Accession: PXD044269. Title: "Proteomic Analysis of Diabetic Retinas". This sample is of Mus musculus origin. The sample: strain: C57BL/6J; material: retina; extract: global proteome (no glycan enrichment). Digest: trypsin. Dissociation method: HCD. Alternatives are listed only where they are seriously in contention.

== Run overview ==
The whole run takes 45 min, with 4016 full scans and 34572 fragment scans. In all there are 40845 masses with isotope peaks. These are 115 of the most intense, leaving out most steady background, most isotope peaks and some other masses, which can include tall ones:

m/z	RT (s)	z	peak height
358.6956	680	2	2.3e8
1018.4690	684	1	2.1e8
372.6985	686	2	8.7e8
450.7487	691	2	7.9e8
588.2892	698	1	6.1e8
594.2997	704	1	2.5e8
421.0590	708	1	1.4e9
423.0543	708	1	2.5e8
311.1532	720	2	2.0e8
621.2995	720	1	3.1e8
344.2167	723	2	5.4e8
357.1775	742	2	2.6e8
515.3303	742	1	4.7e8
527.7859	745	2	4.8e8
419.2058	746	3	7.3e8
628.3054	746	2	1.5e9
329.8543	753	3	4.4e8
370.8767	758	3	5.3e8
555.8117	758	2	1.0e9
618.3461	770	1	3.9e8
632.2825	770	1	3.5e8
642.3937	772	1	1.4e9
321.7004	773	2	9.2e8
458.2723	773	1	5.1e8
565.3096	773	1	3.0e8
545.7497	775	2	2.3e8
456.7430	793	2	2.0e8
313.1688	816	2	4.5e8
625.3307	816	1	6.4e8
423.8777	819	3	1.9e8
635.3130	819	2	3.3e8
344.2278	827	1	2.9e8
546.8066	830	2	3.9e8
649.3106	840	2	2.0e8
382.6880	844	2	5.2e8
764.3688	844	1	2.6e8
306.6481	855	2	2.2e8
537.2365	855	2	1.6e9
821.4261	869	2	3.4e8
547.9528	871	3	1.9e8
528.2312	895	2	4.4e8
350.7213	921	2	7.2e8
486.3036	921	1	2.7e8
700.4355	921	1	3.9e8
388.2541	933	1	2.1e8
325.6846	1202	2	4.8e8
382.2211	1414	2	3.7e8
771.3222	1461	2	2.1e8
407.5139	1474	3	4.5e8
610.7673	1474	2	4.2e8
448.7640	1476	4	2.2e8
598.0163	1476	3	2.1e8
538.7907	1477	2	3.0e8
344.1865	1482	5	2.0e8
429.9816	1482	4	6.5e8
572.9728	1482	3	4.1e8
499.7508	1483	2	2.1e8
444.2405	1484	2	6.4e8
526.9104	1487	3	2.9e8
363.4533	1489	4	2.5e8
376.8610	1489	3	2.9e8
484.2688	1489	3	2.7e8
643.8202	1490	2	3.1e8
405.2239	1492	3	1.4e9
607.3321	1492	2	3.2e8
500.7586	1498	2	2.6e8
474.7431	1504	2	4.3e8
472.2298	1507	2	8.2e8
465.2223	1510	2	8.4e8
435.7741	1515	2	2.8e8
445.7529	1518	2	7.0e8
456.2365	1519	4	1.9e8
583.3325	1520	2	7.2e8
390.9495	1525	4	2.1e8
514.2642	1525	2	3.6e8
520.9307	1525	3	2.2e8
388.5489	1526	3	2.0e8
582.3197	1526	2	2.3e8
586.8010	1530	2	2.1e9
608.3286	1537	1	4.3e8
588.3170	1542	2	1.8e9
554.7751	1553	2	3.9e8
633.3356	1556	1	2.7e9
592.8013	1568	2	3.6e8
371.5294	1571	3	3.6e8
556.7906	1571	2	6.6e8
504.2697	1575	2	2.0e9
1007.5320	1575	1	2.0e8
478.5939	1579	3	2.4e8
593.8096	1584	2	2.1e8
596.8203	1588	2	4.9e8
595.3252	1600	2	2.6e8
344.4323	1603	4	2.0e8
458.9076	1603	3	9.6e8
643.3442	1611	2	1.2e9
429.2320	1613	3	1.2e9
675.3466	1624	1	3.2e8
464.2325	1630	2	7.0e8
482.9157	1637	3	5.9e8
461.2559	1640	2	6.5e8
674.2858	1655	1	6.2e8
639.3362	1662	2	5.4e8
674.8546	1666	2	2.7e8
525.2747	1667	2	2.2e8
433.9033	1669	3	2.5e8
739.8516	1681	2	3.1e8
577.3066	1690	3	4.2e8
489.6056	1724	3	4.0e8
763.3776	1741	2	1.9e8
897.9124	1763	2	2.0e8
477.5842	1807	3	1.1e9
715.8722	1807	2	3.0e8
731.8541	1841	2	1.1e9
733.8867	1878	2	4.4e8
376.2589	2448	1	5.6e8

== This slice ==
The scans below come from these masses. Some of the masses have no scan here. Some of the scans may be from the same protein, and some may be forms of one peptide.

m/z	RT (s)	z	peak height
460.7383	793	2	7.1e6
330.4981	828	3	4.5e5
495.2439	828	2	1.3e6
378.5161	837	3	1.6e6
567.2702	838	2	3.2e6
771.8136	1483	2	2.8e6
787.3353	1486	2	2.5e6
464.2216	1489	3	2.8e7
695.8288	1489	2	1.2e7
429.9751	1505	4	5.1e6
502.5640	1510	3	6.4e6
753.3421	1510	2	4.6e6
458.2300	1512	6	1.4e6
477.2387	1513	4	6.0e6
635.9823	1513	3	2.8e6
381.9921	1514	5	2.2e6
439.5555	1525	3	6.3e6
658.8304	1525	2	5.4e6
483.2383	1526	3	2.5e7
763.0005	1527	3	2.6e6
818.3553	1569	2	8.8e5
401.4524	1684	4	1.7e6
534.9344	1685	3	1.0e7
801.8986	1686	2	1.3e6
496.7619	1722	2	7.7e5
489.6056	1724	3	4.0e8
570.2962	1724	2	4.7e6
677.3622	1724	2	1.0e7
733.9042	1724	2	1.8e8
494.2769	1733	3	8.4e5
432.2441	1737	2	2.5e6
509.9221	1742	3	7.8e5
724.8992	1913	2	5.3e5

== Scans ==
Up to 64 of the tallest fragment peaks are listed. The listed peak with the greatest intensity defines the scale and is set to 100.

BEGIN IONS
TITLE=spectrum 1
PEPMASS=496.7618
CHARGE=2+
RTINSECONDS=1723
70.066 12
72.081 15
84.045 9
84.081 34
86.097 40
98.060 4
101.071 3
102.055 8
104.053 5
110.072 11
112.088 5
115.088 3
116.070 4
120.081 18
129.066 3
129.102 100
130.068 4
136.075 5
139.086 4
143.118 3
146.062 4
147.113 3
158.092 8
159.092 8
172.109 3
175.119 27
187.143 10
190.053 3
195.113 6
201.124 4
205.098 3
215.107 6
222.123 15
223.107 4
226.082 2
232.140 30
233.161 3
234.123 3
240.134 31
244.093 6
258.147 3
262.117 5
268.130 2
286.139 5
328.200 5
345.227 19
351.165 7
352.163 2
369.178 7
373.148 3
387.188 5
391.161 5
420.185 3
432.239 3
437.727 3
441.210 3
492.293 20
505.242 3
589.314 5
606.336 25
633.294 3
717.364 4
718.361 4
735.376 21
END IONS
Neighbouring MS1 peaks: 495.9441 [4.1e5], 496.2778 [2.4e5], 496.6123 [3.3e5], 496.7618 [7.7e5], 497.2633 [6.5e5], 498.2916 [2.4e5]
Call: EKENFIGR, secure, 99%
From: Beta-crystallin A1 (Cryba1, P02525)
Peak assignments: 86.10 (Imm-L/I) | 84.08 (Imm-K-17) | 240.13 (b2-18) | 232.14 (y2) | 175.12 (y1) | 606.34 (y5) | 735.38 (y6) | 492.29 (y4) | 345.23 (y3) | 120.08 (Imm-F) | 84.05 (Imm-E-18) | 158.09 (y1-17) | 102.06 (a1) | 369.18 (b3-18) | 244.09 (EN internal) | 391.16 (ENF internal) | 112.09 (Imm-R-17) | 328.20 (y3-17) | 589.31 (y5-17) | 262.12 (NF internal) | 387.19 (b3) | 718.36 (y6-17) | 717.36 (y6-18) | 373.15 (ENF-18 internal) | 432.24 (y7^2+) | 234.12 (NF-28 internal) | 258.15 (b2) | 226.08 (EN-18 internal)

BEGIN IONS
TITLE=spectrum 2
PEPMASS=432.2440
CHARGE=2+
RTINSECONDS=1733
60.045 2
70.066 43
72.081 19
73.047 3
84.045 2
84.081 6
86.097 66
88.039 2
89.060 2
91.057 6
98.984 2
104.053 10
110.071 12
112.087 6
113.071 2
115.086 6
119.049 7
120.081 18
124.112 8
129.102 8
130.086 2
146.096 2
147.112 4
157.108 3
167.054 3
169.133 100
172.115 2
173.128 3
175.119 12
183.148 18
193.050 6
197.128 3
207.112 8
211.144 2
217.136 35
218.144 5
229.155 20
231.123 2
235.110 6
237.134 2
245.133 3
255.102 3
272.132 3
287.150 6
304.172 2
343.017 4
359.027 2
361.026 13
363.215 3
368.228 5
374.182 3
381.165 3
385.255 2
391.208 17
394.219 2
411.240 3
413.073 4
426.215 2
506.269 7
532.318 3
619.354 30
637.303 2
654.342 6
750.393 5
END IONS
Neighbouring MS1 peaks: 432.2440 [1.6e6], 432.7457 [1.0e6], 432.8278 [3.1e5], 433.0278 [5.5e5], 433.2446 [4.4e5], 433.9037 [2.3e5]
Call: LMSFRPI, favoured, 75%; none of these, outside chance, 25%
From: Beta-crystallin A1 (Cryba1, P02525) (or a close relative), if the peptide is right
Peak assignments: 86.10 (Imm-L/I) | 70.07 (Imm-P) | 217.14 (a2) | 619.35 (y5) | 229.16 (y2) | 120.08 (Imm-F) | 391.21 (SFR internal) | 104.05 (Imm-M) | 112.09 (Imm-R-17) | 368.23 (y3-17) | 750.39 (y6) | 245.13 (b2) | 532.32 (y4) | 385.26 (y3) | 211.14 (y2-18) | 60.05 (Imm-S) | 304.17 (a3)

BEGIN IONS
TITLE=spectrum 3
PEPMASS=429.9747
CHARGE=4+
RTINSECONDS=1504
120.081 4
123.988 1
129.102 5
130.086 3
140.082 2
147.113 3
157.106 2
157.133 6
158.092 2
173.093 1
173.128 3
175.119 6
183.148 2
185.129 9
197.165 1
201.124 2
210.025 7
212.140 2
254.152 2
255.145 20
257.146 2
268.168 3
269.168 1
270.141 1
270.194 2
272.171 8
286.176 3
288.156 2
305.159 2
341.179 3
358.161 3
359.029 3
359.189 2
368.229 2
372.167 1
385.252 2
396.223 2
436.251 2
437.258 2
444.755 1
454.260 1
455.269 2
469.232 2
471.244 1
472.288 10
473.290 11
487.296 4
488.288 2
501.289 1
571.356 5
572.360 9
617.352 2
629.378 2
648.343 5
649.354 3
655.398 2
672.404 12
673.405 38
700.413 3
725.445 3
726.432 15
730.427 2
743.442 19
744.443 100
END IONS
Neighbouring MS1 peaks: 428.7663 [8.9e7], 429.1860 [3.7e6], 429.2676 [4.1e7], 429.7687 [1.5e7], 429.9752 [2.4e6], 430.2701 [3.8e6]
Call: RLMSFRPIC(cam)SANHK, uncertain, 40%; none of these, uncertain, 60%
From: Beta-crystallin A1 (Cryba1, P02525), if the peptide is right
Peak assignments: 129.10 (y1-18) | 120.08 (Imm-F) | 130.09 (y1-17) | 147.11 (y1) | 201.12 (b3^2+) | 396.22 (b6^2+) | 270.19 (b2) | 501.29 (b8^2+) | 444.76 (b7^2+) | 471.24 (b4-17)

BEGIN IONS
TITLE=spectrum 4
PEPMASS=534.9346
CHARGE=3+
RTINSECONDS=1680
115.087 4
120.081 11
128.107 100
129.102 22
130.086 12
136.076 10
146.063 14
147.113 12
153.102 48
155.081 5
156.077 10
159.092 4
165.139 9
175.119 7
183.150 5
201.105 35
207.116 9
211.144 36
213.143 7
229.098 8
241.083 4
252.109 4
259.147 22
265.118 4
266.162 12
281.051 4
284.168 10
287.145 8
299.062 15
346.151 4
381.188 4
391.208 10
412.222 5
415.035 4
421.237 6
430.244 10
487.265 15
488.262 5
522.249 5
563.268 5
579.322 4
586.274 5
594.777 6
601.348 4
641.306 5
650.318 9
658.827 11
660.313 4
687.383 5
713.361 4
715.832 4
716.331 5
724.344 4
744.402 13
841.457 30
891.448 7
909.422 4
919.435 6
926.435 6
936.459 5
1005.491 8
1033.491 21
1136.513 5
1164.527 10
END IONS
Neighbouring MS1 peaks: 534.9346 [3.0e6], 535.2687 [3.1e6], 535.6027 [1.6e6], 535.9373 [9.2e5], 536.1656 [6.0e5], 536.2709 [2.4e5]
Call: (ac)-LMSFRPIC(cam)SANHK, uncertain, 40%; none of these, uncertain, 60%
From: Beta-crystallin A1 (Cryba1, P02525), if the peptide is right
Peak assignments: 128.11 (a1) | 259.15 (a2) | 129.10 (y1-18) | 130.09 (y1-17) | 147.11 (y1) | 266.16 (y2-18) | 120.08 (Imm-F) | 658.83 (y11^2+) | 391.21 (SFR internal) | 284.17 (y2) | 650.32 (y11-17^2+) | 287.15 (b2) | 594.78 (b10-17^2+) | 926.44 (y8) | 716.33 (y12-17^2+ 13C) | 522.25 (MSFR internal) | 488.26 (SFRP internal) | 909.42 (y8-17) | 660.31 (b11^2+) | 724.34 (y12^2+) | 381.19 (y3-17) | 715.83 (y12-17^2+)

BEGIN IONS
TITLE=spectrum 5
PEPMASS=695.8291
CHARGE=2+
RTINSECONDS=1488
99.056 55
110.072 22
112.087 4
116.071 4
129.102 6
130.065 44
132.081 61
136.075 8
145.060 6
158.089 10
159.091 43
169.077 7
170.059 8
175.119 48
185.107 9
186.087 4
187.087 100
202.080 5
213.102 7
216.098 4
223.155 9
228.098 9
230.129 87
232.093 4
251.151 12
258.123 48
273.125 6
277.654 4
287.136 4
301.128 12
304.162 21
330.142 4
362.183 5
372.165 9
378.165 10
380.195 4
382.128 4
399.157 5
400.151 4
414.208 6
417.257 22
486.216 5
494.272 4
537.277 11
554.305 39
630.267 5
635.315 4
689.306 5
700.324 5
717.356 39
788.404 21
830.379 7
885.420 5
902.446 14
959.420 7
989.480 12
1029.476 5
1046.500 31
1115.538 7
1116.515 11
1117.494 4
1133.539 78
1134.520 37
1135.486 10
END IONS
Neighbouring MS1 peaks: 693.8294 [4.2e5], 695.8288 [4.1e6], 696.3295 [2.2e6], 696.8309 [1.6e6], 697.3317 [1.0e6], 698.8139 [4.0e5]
Call: AWSGSNAYHIER, secure, 99%
From: Beta-crystallin A1 (Cryba1, P02525)
Peak assignments: 230.13 (a2) | 1133.54 (y10) | 175.12 (y1) | 258.12 (b2) | 159.09 (Imm-W) | 554.31 (y4) | 1046.50 (y9) | 110.07 (Imm-H) | 304.16 (y2) | 788.40 (y6) | 902.45 (y7) | 989.48 (y8) | 301.13 (YH internal) | 251.15 (HI internal) | 537.28 (y4-17) | 1116.52 (y10-17) | 372.17 (AYH internal) | 223.16 (HI-28 internal) | 136.08 (Imm-Y) | 145.06 (SG internal) | 362.18 (HIE-18 internal) | 885.42 (y7-17) | 1029.48 (y9-17) | 202.08 (SN internal) | 232.09 (SGS internal) | 112.09 (Imm-R-17) | 380.20 (HIE internal) | 287.14 (y2-17) | 330.14 (GSNA internal) | 186.09 (NA internal)

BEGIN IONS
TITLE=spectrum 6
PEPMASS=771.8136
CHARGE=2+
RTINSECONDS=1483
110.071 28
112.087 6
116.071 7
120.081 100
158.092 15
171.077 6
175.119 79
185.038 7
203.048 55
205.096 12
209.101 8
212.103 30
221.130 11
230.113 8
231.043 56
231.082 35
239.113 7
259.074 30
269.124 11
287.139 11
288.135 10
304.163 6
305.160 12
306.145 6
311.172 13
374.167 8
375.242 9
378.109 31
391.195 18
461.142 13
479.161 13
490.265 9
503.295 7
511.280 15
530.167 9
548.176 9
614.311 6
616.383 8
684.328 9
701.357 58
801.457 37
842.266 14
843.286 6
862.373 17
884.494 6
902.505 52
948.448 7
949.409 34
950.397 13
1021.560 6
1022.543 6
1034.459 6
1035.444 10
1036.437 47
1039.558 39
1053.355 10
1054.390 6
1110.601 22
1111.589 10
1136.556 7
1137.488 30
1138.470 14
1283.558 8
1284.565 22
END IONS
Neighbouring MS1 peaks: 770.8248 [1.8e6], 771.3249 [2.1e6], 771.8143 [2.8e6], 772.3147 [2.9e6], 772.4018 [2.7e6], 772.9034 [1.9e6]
Call: no confident match

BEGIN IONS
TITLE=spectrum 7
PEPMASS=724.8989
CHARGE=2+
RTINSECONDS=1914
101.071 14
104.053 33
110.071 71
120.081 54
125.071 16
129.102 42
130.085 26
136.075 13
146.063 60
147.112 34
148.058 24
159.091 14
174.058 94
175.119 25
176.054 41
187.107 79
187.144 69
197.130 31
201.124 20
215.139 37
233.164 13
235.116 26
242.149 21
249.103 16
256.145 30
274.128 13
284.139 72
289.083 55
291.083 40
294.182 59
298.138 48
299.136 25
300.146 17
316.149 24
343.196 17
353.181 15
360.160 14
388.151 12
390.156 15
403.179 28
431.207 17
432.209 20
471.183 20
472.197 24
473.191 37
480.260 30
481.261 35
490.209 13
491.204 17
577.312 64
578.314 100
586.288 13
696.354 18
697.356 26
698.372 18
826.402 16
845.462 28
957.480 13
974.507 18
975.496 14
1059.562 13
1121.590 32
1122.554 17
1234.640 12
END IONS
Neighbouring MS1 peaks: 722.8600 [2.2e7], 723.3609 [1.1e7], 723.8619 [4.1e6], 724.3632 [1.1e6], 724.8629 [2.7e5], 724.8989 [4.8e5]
Call: ITIFEKE(-h2o)NFIGR, outside chance, 35%; none of these, favoured, 65%
From: Beta-crystallin A1 (Cryba1, P02525), if the peptide is right
Peak assignments: 187.14 (a2) | 120.08 (Imm-F) | 215.14 (b2) | 197.13 (b2-18) | 845.46 (y7) | 175.12 (y1) | 974.51 (y8) | 957.48 (y8-17)

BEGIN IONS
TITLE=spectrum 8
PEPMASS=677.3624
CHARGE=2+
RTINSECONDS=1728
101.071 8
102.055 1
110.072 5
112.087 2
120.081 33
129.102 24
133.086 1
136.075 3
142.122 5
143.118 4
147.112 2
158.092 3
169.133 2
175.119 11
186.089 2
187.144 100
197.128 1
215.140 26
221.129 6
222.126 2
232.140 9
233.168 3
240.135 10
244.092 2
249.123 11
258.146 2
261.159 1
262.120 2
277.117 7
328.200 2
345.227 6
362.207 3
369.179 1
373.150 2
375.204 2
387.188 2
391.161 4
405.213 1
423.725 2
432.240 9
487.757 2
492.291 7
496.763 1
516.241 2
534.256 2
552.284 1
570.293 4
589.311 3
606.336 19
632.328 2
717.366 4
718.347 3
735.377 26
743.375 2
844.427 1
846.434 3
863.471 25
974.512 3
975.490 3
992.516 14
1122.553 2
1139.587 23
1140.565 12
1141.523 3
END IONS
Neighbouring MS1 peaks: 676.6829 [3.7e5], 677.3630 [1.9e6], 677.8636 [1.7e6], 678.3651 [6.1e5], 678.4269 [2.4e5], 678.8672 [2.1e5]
Against scan 1, this peptide measures about 361.20 Da heavier. The two peak together, so the shorter may have broken off the longer in the ion source. Shared peaks include scan 1's y1, y2, y3, y4, y5, y6 and y7^2+.
Call: TIFEKENFIGR, secure, 99%
From: Beta-crystallin A1 (Cryba1, P02525)
Peak assignments: 187.14 (a2) | 120.08 (Imm-F) | 215.14 (b2) | 735.38 (y6) | 863.47 (y7) | 1139.59 (y9) | 606.34 (y5) | 992.52 (y8) | 249.12 (FE-28 internal) | 175.12 (y1) | 240.14 (EK-18 internal) | 232.14 (y2) | 432.24 (y7^2+) | 492.29 (y4) | 277.12 (FE internal) | 345.23 (y3) | 570.29 (y9^2+) | 391.16 (ENF internal) | 717.37 (y6-18) | 158.09 (y1-17) | 974.51 (y8-18) | 589.31 (y5-17) | 975.49 (y8-17) | 362.21 (b3) | 718.35 (y6-17) | 487.76 (y8-18^2+) | 534.26 (FEKE internal) | 387.19 (EKE internal) | 423.73 (y7-17^2+) | 258.15 (EK internal) | 1122.55 (y9-17) | 373.15 (ENF-18 internal) | 244.09 (EN internal) | 112.09 (Imm-R-17) | 328.20 (y3-17) | 375.20 (NFI internal) | 262.12 (NF internal) | 369.18 (EKE-18 internal) | 844.43 (b7-18) | 197.13 (b2-18) | 261.16 (IF internal) | 102.06 (Imm-E) | 405.21 (FEK internal) | 496.76 (y8^2+)

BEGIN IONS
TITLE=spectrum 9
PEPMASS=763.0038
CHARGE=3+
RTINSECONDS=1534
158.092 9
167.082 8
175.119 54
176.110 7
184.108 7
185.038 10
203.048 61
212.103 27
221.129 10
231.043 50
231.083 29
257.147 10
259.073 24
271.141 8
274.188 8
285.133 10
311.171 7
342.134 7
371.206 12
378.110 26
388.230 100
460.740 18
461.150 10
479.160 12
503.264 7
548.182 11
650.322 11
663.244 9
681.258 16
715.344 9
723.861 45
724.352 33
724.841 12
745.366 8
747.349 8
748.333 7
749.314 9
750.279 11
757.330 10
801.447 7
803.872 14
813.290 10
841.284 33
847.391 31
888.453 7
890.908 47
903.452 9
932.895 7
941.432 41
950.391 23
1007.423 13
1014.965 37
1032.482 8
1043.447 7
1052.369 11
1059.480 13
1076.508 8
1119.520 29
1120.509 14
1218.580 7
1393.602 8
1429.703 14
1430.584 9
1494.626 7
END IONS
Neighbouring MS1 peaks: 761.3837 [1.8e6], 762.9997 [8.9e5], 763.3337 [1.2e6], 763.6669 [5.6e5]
Call: M(ox)E(-h2o)FTSSC(cam)PNVSERNFDNVR, probable, 90%
From: Beta-crystallin A1 (Cryba1, P02525)
Peak assignments: 388.23 (y3) | 175.12 (y1) | 890.91 (y15^2+) | 723.86 (y12^2+) | 941.43 (y16^2+) | 1014.97 (y17^2+) | 841.28 (b7) | 847.39 (y14^2+) | 231.08 (a2) | 1119.52 (y9-17) | 212.10 (PN internal) | 259.07 (b2) | 950.39 (b16^2+) | 460.74 (y7^2+) | 681.26 (b6) | 803.87 (y13^2+) | 1429.70 (y12-17) | 1007.42 (b17^2+) | 371.21 (y3-17) | 1052.37 (b9) | 650.32 (y5) | 813.29 (a7) | 757.33 (prec-17^3+) | 715.34 (y12-17^2+) | 663.24 (b6-18) | 903.45 (y7-17) | 158.09 (y1-17) | 1032.48 (y8-17) | 274.19 (y2) | 747.35 (y6-17) | 503.26 (y4) | 311.17 (PNV internal) | 1218.58 (y10-17) | 184.11 (PN-28 internal)

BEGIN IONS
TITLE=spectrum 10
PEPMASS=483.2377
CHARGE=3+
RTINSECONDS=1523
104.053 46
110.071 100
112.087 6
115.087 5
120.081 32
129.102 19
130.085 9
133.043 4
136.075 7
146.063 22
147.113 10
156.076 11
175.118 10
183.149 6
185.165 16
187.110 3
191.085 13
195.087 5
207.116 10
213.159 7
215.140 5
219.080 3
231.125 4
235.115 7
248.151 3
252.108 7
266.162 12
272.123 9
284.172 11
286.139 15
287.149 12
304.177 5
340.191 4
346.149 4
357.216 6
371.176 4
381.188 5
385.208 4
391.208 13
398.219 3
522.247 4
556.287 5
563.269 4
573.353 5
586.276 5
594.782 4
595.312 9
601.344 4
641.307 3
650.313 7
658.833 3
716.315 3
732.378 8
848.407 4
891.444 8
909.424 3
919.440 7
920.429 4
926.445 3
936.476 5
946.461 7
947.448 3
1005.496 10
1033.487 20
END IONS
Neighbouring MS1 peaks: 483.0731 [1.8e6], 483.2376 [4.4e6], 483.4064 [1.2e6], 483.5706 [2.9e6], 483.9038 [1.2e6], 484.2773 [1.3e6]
Call: MSFRPIC(cam)SANHK, secure, 99%
From: Beta-crystallin A1 (Cryba1, P02525)
Peak assignments: 110.07 (Imm-H) | 104.05 (Imm-M) | 120.08 (Imm-F) | 129.10 (y1-18) | 391.21 (SFR internal) | 191.09 (a2) | 266.16 (y2-18) | 284.17 (y2) | 147.11 (y1) | 130.09 (y1-17) | 732.38 (b6) | 650.31 (y11-17^2+) | 252.11 (NH internal) | 112.09 (Imm-R-17) | 304.18 (FR internal) | 556.29 (y5) | 381.19 (y3-17) | 133.04 (Imm-C(cam)) | 371.18 (PIC(cam) internal) | 522.25 (b4) | 926.45 (y8) | 909.42 (y8-17) | 716.32 (y6) | 219.08 (b2) | 398.22 (y3) | 658.83 (y11^2+)

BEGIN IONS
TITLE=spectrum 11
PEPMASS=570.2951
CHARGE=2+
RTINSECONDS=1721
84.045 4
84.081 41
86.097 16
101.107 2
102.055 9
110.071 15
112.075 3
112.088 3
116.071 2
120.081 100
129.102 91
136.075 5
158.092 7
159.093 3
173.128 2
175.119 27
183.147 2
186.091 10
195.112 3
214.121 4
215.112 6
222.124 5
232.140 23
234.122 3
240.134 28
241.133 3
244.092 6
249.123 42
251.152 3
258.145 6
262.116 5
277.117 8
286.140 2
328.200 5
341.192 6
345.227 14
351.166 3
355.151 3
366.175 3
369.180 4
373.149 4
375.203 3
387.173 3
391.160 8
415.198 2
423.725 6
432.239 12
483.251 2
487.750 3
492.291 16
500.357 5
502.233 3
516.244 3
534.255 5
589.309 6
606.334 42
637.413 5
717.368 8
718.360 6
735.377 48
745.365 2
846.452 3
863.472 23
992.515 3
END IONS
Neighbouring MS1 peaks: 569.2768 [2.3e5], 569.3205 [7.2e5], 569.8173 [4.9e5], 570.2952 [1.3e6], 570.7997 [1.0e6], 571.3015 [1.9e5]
Compared with scan 1, the neutral mass is about 147.07 Da heavier. The two peak together, so the shorter may have broken off the longer in the ion source. Shared peaks include scan 1's y1, y2, y3, y4, y5, y6 and y7^2+. Moved by the same mass: scan 1's b3 to 534.26 (b4 here).
Call: FEKENFIGR, secure, 99%
From: Beta-crystallin A1 (Cryba1, P02525)
Peak assignments: 120.08 (Imm-F) | 735.38 (y6) | 606.33 (y5) | 249.12 (a2) | 84.08 (Imm-K-17) | 240.13 (EK-18 internal) | 175.12 (y1) | 863.47 (y7) | 232.14 (y2) | 492.29 (y4) | 86.10 (Imm-L/I) | 345.23 (y3) | 432.24 (y7^2+) | 102.06 (Imm-E) | 277.12 (b2) | 391.16 (ENF internal) | 717.37 (y6-18) | 158.09 (y1-17) | 589.31 (y5-17) | 423.73 (y7-17^2+) | 215.11 (y2-17) | 244.09 (EN internal) | 258.15 (EK internal) | 262.12 (NF internal) | 328.20 (y3-17) | 534.26 (b4) | 84.05 (Imm-E-18) | 373.15 (ENF-18 internal) | 234.12 (NF-28 internal) | 112.09 (Imm-R-17) | 846.45 (y7-17) | 992.52 (y8) | 375.20 (NFI internal) | 516.24 (b4-18) | 487.75 (y8-18^2+) | 101.11 (Imm-K)

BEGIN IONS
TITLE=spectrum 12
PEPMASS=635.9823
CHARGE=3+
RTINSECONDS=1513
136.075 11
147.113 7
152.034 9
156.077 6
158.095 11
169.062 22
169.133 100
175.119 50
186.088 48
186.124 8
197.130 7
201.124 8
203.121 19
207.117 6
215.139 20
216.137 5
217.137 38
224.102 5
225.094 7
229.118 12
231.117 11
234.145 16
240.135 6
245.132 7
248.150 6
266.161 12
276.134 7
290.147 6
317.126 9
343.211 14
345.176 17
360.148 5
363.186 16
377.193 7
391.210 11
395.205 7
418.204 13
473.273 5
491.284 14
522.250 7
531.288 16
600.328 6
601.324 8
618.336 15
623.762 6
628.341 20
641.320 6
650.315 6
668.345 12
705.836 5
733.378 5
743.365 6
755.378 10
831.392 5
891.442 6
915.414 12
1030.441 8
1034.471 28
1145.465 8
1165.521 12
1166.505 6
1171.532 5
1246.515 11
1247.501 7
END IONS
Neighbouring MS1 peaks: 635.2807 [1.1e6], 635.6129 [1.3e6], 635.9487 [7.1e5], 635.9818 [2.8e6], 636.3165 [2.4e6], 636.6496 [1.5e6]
Call: LMSFRPIC(cam)SAN(deam)HKESK, probable, 90%
From: Beta-crystallin A1 (Cryba1, P02525)
Peak assignments: 217.14 (a2) | 628.34 (y5) | 345.18 (y3-18) | 363.19 (y3) | 234.15 (y2) | 491.28 (y4) | 147.11 (y1) | 245.13 (b2) | 743.37 (y6) | 705.84 (y12-17^2+) | 216.14 (y2-18) | 473.27 (y4-18)

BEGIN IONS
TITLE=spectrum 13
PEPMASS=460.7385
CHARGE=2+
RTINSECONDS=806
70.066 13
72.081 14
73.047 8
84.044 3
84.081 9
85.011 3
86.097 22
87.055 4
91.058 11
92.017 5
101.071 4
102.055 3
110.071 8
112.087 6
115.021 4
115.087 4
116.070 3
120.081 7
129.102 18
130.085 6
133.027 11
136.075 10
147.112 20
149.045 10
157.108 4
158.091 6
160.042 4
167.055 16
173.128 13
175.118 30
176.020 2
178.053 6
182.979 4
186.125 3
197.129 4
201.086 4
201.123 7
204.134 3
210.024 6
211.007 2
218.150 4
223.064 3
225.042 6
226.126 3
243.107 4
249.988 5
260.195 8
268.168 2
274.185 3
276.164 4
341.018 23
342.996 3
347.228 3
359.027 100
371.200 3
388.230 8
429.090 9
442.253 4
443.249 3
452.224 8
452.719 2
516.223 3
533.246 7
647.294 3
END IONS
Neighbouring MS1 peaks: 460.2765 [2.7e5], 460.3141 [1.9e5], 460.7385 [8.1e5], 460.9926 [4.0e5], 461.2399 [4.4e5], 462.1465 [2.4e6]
Call: no peptide assigned

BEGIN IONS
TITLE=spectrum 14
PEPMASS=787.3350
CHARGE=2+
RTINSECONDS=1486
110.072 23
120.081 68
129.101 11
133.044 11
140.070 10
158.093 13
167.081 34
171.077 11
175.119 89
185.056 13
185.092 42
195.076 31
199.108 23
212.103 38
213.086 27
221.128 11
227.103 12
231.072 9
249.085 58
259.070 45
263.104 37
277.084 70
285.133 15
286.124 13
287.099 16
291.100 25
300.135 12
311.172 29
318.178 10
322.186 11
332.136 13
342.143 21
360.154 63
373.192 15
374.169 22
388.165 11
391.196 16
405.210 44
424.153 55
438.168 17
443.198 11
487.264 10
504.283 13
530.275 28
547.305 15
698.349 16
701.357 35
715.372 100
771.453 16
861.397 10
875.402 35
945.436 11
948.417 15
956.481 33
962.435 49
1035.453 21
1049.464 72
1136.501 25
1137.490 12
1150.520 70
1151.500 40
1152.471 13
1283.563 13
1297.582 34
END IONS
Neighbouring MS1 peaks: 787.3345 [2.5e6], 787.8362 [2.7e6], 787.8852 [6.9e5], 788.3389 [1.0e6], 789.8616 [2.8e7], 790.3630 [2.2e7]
Call: M(ox)EFTSSC(cam)PNVSE(me)R, probable, 90%
From: Beta-crystallin A1 (Cryba1, P02525)
Peak assignments: 715.37 (y6) | 175.12 (y1) | 1049.46 (y9) | 277.08 (b2) | 1150.52 (y10) | 120.08 (Imm-F) | 360.15 (b3-64) | 424.15 (b3) | 962.44 (y8) | 405.21 (y3) | 212.10 (PN internal) | 875.40 (y7) | 1297.58 (y11) | 311.17 (PNV internal) | 213.09 (b2-64) | 698.35 (y6-17) | 158.09 (y1-17) | 504.28 (y4) | 133.04 (Imm-C(cam)) | 318.18 (y2)

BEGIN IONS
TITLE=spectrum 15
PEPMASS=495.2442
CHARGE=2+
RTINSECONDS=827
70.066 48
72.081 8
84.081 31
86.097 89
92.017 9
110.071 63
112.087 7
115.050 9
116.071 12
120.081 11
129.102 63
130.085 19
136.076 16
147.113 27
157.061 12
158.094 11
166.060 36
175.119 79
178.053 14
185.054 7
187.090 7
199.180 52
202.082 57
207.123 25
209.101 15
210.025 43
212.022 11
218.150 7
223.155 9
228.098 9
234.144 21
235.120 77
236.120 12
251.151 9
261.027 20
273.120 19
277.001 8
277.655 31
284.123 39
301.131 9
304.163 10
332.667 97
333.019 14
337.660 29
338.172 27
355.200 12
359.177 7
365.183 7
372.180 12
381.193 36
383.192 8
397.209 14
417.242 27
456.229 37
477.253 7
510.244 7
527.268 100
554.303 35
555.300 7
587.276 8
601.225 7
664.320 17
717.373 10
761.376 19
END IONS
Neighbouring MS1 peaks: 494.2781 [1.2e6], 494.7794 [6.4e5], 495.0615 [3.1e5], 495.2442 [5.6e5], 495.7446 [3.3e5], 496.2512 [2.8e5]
Relative to scan 5, this peptide measures about 401.17 Da lighter. The peaks in common include that scan's y1, y2 and y4.
Call: SNAYHIER, secure, 99%
From: Beta-crystallin A1 (Cryba1, P02525)
Peak assignments: 86.10 (Imm-L/I) | 175.12 (y1) | 110.07 (Imm-H) | 202.08 (b2) | 554.30 (y4) | 277.66 (y4^2+) | 417.24 (y3) | 273.12 (b3) | 136.08 (Imm-Y) | 158.09 (y1-17) | 717.37 (y5) | 304.16 (y2) | 185.05 (b2-17) | 112.09 (Imm-R-17)

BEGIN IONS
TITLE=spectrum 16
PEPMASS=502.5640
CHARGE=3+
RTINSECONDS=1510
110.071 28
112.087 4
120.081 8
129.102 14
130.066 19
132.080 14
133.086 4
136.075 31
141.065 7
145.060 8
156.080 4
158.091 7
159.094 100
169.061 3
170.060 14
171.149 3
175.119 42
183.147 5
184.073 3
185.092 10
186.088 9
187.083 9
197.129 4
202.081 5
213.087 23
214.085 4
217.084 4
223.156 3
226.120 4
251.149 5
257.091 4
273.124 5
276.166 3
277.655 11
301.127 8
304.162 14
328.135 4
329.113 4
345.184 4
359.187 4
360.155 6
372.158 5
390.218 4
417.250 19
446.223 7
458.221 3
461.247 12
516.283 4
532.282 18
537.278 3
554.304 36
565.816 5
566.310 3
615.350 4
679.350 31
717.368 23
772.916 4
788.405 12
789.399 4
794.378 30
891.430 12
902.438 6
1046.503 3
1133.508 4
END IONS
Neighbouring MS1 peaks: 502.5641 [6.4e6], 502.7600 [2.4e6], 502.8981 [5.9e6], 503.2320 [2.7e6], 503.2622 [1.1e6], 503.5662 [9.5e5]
Compared with scan 5, this peptide measures about 115.03 Da heavier. The peaks in common include that scan's y1, y2, y4, y6 and y9.
Call: DAWSGSNAYHIER, secure, 99%
From: Beta-crystallin A1 (Cryba1, P02525)
Peak assignments: 159.09 (Imm-W) | 175.12 (y1) | 554.30 (y4) | 136.08 (Imm-Y) | 110.07 (Imm-H) | 717.37 (y5) | 417.25 (y3) | 304.16 (y2) | 788.41 (y6) | 277.66 (y4^2+) | 186.09 (NA internal) | 145.06 (SG internal) | 301.13 (YH internal) | 158.09 (y1-17) | 251.15 (HI internal) | 202.08 (SN internal) | 112.09 (Imm-R-17) | 359.19 (y5^2+) | 1046.50 (y9) | 184.07 (SN-18 internal) | 223.16 (HI-28 internal) | 537.28 (y4-17) | 169.06 (b2-18)

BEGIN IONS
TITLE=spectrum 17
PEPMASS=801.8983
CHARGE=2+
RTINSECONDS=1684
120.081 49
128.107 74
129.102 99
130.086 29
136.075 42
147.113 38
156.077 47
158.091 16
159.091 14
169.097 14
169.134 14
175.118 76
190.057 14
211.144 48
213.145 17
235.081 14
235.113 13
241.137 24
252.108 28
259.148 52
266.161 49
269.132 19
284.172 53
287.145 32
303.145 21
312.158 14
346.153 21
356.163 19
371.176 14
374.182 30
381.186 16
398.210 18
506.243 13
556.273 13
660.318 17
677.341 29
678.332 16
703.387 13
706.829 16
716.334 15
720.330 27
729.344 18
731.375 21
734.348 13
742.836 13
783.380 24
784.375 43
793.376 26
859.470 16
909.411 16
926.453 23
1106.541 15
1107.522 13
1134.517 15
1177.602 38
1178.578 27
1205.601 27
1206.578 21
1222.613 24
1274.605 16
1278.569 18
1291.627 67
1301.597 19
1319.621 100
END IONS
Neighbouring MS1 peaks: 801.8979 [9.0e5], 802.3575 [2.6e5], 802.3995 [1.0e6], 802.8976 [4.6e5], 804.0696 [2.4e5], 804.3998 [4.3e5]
Against scan 10, this peptide measures about 155.09 Da heavier. Recurring here: that scan's y1, y2, y3, y5 and y8. Shifted by that mass: scan 10's b4 to 677.34 (b5 here).
Call: (+26)-LM(ox)SFRPIC(cam)SANHK, probable, 90%
From: Beta-crystallin A1 (Cryba1, P02525)
Peak assignments: 1319.62 (b11) | 129.10 (y1-18) | 1291.63 (a11) | 284.17 (y2) | 259.15 (a2) | 120.08 (Imm-F) | 266.16 (y2-18) | 147.11 (y1) | 287.15 (b2) | 374.18 (b3) | 677.34 (b5) | 130.09 (y1-17) | 720.33 (b12-17^2+) | 1205.60 (b10) | 793.38 (prec-17^2+) | 926.45 (y8) | 356.16 (b3-18) | 269.13 (b2-18) | 1301.60 (b11-18) | 398.21 (y3) | 660.32 (b11^2+) | 909.41 (y8-17) | 381.19 (y3-17) | 371.18 (PIC(cam) internal) | 556.27 (y5)

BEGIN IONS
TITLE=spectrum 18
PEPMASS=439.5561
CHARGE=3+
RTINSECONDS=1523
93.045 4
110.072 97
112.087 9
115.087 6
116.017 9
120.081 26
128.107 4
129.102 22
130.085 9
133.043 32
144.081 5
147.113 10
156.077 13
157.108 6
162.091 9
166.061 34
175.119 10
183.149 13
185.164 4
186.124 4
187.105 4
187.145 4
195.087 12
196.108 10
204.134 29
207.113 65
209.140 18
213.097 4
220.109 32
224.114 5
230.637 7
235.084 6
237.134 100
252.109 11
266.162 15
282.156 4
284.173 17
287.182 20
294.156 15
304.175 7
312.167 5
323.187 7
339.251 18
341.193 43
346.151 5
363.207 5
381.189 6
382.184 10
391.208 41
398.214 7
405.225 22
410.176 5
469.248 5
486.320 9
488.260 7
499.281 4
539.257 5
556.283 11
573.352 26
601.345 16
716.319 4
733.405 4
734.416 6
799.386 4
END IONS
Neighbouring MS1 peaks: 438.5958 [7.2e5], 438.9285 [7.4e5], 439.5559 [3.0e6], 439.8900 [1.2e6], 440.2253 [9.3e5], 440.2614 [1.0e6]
Against scan 10, the neutral mass is about 131.04 Da lighter. The peaks in common include scan 10's y1, y2, y3, y5 and y6. Moved by the same mass: that scan's b4 to 391.21 (b3 here), b6 to 601.35 (b5 here).
Call: SFRPIC(cam)SANHK, secure, 99%
From: Beta-crystallin A1 (Cryba1, P02525)
Peak assignments: 110.07 (Imm-H) | 207.11 (a2) | 391.21 (b3) | 133.04 (Imm-C(cam)) | 573.35 (a5) | 120.08 (Imm-F) | 129.10 (y1-18) | 284.17 (y2) | 601.35 (b5) | 266.16 (y2-18) | 556.28 (y5) | 196.11 (b3^2+) | 147.11 (y1) | 130.09 (y1-17) | 112.09 (Imm-R-17) | 488.26 (b4) | 398.21 (y3) | 381.19 (b6^2+) | 469.25 (y4) | 410.18 (SANH internal) | 539.26 (y5-17) | 716.32 (y6) | 187.11 (b3-18^2+)

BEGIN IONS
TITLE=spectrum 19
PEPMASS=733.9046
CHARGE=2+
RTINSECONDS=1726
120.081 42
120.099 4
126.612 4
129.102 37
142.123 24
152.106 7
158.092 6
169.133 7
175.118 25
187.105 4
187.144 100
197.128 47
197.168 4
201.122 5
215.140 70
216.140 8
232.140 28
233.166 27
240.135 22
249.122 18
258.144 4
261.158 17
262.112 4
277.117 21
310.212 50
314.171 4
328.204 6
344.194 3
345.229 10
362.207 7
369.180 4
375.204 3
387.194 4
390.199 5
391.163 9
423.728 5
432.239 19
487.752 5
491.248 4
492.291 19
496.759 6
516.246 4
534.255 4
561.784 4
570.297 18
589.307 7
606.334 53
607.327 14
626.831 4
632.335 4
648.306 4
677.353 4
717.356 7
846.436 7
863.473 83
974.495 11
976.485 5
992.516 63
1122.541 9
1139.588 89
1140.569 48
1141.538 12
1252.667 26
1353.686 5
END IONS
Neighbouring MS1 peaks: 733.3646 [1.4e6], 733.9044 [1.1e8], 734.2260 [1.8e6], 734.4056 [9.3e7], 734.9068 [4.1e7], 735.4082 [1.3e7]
Compared with scan 8, this peptide measures about 113.08 Da heavier. The two peak together, so the shorter may have broken off the longer in the ion source. Recurring here: that scan's y4, y5, y7, y7^2+, y8, y8^2+, y9 and y9^2+.
Call: ITIFEKENFIGR, secure, 99%
From: Beta-crystallin A1 (Cryba1, P02525)
Peak assignments: 187.14 (a2) | 1139.59 (y9) | 863.47 (y7) | 215.14 (b2) | 992.52 (y8) | 606.33 (y5) | 310.21 (b3-18) | 197.13 (b2-18) | 120.08 (Imm-F) | 232.14 (y2) | 233.17 (IF-28 internal) | 1252.67 (y10) | 175.12 (y1) | 240.14 (EK-18 internal) | 277.12 (FE internal) | 432.24 (y7^2+) | 492.29 (y4) | 570.30 (y9^2+) | 249.12 (FE-28 internal) | 261.16 (IF internal) | 974.50 (y8-18) | 345.23 (y3) | 391.16 (ENF internal) | 1122.54 (y9-17) | 717.36 (y6-18) | 846.44 (y7-17) | 362.21 (TIF internal) | 589.31 (y5-17) | 496.76 (y8^2+) | 158.09 (y1-17) | 423.73 (y7-17^2+) | 487.75 (y8-18^2+) | 390.20 (IFE internal) | 677.35 (y11^2+) | 561.78 (y9-17^2+) | 258.14 (EK internal) | 534.26 (FEKE internal) | 626.83 (y10^2+) | 491.25 (TIFE internal) | 375.20 (NFI internal) | 344.19 (TIF-18 internal)

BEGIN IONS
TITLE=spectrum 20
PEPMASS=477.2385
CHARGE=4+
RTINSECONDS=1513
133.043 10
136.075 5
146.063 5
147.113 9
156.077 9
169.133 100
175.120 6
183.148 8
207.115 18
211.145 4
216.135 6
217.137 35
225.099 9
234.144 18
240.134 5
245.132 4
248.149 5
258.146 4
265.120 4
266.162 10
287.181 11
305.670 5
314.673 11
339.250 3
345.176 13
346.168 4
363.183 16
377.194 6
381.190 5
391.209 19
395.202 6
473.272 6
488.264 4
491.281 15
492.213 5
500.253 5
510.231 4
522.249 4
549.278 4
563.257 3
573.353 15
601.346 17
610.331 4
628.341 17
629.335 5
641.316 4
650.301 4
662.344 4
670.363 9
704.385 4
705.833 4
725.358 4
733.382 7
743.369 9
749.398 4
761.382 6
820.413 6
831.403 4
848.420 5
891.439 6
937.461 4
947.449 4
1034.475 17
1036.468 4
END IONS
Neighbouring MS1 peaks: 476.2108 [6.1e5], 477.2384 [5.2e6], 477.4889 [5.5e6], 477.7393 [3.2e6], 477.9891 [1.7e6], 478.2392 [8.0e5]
Same neutral mass as scan 12, at another charge and at about the same time. The peaks in common include scan 12's b2, y1, y2, y3, y4, y5 and y6.
Call: LMSFRPIC(cam)SAN(deam)HKESK, probable, 90%
From: Beta-crystallin A1 (Cryba1, P02525)
Peak assignments: 217.14 (a2) | 391.21 (SFR internal) | 234.14 (y2) | 628.34 (y5) | 363.18 (y3) | 491.28 (y4) | 345.18 (y3-18) | 314.67 (y5^2+) | 133.04 (Imm-C(cam)) | 147.11 (y1) | 743.37 (y6) | 395.20 (HKE internal) | 377.19 (HKE-18 internal) | 473.27 (y4-18) | 216.14 (y2-18) | 381.19 (N(deam)HK internal) | 305.67 (y5-18^2+) | 510.23 (N(deam)HKE internal) | 245.13 (b2) | 522.25 (MSFR internal) | 705.83 (y12-17^2+) | 831.40 (y14^2+) | 488.26 (SFRP internal) | 725.36 (y6-18) | 610.33 (y5-18)

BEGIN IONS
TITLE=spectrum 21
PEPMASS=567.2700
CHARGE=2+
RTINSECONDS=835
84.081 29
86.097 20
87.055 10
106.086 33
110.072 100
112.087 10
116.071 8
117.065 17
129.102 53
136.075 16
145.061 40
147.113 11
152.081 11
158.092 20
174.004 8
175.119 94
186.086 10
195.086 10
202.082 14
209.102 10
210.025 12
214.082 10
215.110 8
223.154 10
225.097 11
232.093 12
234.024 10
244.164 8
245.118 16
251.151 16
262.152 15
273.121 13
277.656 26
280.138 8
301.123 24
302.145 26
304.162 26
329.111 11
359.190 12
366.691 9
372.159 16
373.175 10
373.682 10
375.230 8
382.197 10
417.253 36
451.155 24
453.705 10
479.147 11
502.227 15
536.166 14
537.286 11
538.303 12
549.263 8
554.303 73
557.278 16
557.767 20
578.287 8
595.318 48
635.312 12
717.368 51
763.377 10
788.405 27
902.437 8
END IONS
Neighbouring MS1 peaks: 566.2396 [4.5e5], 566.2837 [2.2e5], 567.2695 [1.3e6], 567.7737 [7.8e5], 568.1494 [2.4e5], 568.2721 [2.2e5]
Against scan 15, this peptide measures about 144.05 Da heavier. Recurring here: scan 15's y1, y2, y4 and y5.
Call: SGSNAYHIER, secure, 99%
From: Beta-crystallin A1 (Cryba1, P02525)
Peak assignments: 110.07 (Imm-H) | 175.12 (y1) | 554.30 (y4) | 717.37 (y5) | 145.06 (b2) | 788.41 (y6) | 304.16 (y2) | 86.10 (Imm-L/I) | 158.09 (y1-17) | 117.07 (a2) | 251.15 (HI internal) | 136.08 (Imm-Y) | 202.08 (SN internal) | 273.12 (SNA internal) | 359.19 (y5^2+) | 232.09 (b3) | 329.11 (b4-17) | 214.08 (b3-18) | 112.09 (Imm-R-17) | 186.09 (NA internal) | 223.15 (HI-28 internal) | 87.06 (Imm-N)

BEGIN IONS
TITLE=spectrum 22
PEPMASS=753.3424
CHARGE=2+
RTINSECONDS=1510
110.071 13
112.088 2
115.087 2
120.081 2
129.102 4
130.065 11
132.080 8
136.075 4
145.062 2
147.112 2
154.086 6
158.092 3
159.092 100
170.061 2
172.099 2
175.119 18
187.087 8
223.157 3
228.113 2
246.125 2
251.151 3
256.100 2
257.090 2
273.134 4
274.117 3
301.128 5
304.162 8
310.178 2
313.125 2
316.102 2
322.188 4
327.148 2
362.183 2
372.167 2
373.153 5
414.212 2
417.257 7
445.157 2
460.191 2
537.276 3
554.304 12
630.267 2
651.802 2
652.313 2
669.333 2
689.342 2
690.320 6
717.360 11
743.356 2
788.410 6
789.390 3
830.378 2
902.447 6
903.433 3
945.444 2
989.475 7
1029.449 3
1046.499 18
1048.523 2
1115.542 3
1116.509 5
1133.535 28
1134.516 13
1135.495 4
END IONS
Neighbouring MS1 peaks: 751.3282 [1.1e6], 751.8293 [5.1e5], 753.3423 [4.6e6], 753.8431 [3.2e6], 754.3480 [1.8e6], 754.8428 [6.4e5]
The same neutral mass as scan 16, in a different charge state and at about the same time. The peaks in common include scan 16's y1, y2, y4, y5, y6 and y9.
Call: DAWSGSNAYHIER, secure, 99%
From: Beta-crystallin A1 (Cryba1, P02525)
Peak assignments: 159.09 (Imm-W) | 1133.54 (y10) | 1046.50 (y9) | 175.12 (y1) | 110.07 (Imm-H) | 554.30 (y4) | 717.36 (y5) | 304.16 (y2) | 989.48 (y8) | 788.41 (y6) | 902.45 (y7) | 301.13 (YH internal) | 373.15 (b3) | 1116.51 (y10-17) | 136.08 (Imm-Y) | 273.13 (YH-28 internal) | 537.28 (y4-17) | 251.15 (HI internal) | 158.09 (y1-17) | 274.12 (WS internal) | 223.16 (HI-28 internal) | 651.80 (y11-17^2+) | 112.09 (Imm-R-17) | 145.06 (SG internal) | 372.17 (AYH internal) | 414.21 (YHI internal) | 246.13 (WS-28 internal)

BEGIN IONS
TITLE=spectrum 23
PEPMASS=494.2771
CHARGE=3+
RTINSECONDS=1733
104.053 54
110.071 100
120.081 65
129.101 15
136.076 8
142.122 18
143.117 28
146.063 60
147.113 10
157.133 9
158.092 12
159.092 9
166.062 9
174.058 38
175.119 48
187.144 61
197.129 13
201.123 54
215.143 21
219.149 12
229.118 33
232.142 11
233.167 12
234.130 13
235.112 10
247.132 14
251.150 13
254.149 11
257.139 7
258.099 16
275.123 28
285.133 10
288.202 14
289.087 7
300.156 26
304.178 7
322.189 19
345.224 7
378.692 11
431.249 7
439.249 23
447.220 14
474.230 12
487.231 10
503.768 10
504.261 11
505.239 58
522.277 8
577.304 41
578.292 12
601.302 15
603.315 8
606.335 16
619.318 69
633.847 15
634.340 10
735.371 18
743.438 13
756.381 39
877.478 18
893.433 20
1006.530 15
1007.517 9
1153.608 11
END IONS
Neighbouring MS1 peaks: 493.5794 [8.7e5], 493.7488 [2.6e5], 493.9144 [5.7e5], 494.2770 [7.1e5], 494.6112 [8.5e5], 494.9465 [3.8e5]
Relative to scan 19, the neutral mass is about 14.01 Da heavier. Shared peaks include that scan's b2, y1, y2, y3 and y5. Shifted by that mass, divided by the ion's charge: scan 19's y7 to 877.48, y7^2+ to 439.25, y8 to 1006.53, y8^2+ to 503.77, y9 to 1153.61.
Call: ITIFEK(me)ENFIGR, favoured, 75%; ITIFEKE(me)NFIGR, outside chance, 15%; none of these, outside chance, 10%
The site of the modification is ambiguous.
From: Beta-crystallin A1 (Cryba1, P02525)
Peak assignments under the best match: 120.08 (Imm-F) | 187.14 (a2) | 175.12 (y1) | 577.30 (y9^2+) | 439.25 (y7^2+) | 215.14 (b2) | 877.48 (y7) | 735.37 (y6) | 606.34 (y5) | 1006.53 (y8) | 633.85 (y10^2+) | 197.13 (b2-18) | 158.09 (y1-17) | 1153.61 (y9) | 232.14 (y2) | 503.77 (y8^2+) | 345.22 (y3)

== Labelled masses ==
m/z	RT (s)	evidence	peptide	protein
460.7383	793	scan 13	unassigned	-
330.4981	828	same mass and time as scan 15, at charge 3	SNAYHIER	Cryba1
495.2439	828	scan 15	SNAYHIER	Cryba1
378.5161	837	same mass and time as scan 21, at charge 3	SGSNAYHIER	Cryba1
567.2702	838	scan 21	SGSNAYHIER	Cryba1
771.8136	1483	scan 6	unassigned	-
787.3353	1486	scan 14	M(ox)EFTSSC(cam)PNVSE(me)R	Cryba1
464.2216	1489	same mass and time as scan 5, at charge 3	AWSGSNAYHIER	Cryba1
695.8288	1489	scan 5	AWSGSNAYHIER	Cryba1
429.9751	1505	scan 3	RLMSFRPIC(cam)SANHK (only a guess)	Cryba1, if the peptide is right
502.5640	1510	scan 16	DAWSGSNAYHIER	Cryba1
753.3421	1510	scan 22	DAWSGSNAYHIER	Cryba1
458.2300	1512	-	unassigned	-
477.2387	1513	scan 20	LMSFRPIC(cam)SAN(deam)HKESK	Cryba1
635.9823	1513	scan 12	LMSFRPIC(cam)SAN(deam)HKESK	Cryba1
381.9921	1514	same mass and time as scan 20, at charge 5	LMSFRPIC(cam)SAN(deam)HKESK	Cryba1
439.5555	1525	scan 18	SFRPIC(cam)SANHK	Cryba1
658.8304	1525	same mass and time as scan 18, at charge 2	SFRPIC(cam)SANHK	Cryba1
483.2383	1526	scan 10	MSFRPIC(cam)SANHK	Cryba1
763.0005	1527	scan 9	M(ox)E(-h2o)FTSSC(cam)PNVSERNFDNVR	Cryba1
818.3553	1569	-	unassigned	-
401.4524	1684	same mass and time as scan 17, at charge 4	(+26)-LM(ox)SFRPIC(cam)SANHK	Cryba1
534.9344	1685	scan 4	(ac)-LMSFRPIC(cam)SANHK (only a guess)	Cryba1, if the peptide is right
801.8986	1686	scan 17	(+26)-LM(ox)SFRPIC(cam)SANHK	Cryba1
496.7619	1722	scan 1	EKENFIGR	Cryba1
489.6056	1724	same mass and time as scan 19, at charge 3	ITIFEKENFIGR	Cryba1
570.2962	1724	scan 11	FEKENFIGR	Cryba1
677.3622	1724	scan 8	TIFEKENFIGR	Cryba1
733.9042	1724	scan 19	ITIFEKENFIGR	Cryba1
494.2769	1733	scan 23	ITIFEK(me)ENFIGR (site uncertain)	Cryba1
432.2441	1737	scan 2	LMSFRPI (uncertain)	Cryba1 (or a close relative), if the peptide is right
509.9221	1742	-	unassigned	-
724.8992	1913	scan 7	ITIFEKE(-h2o)NFIGR (only a guess)	Cryba1, if the peptide is right

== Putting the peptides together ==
- Scans 1, 5, 8, 9, 10, 11, 12, 14, 15, 16, 17, 18, 19, 20, 21, 22 and 23: 14 peptides of Beta-crystallin A1 (Cryba1, P02525). These scans cover residues 29-47 and 80-120 of its 198 residues. Scans 2, 3, 4 and 7 may belong here too.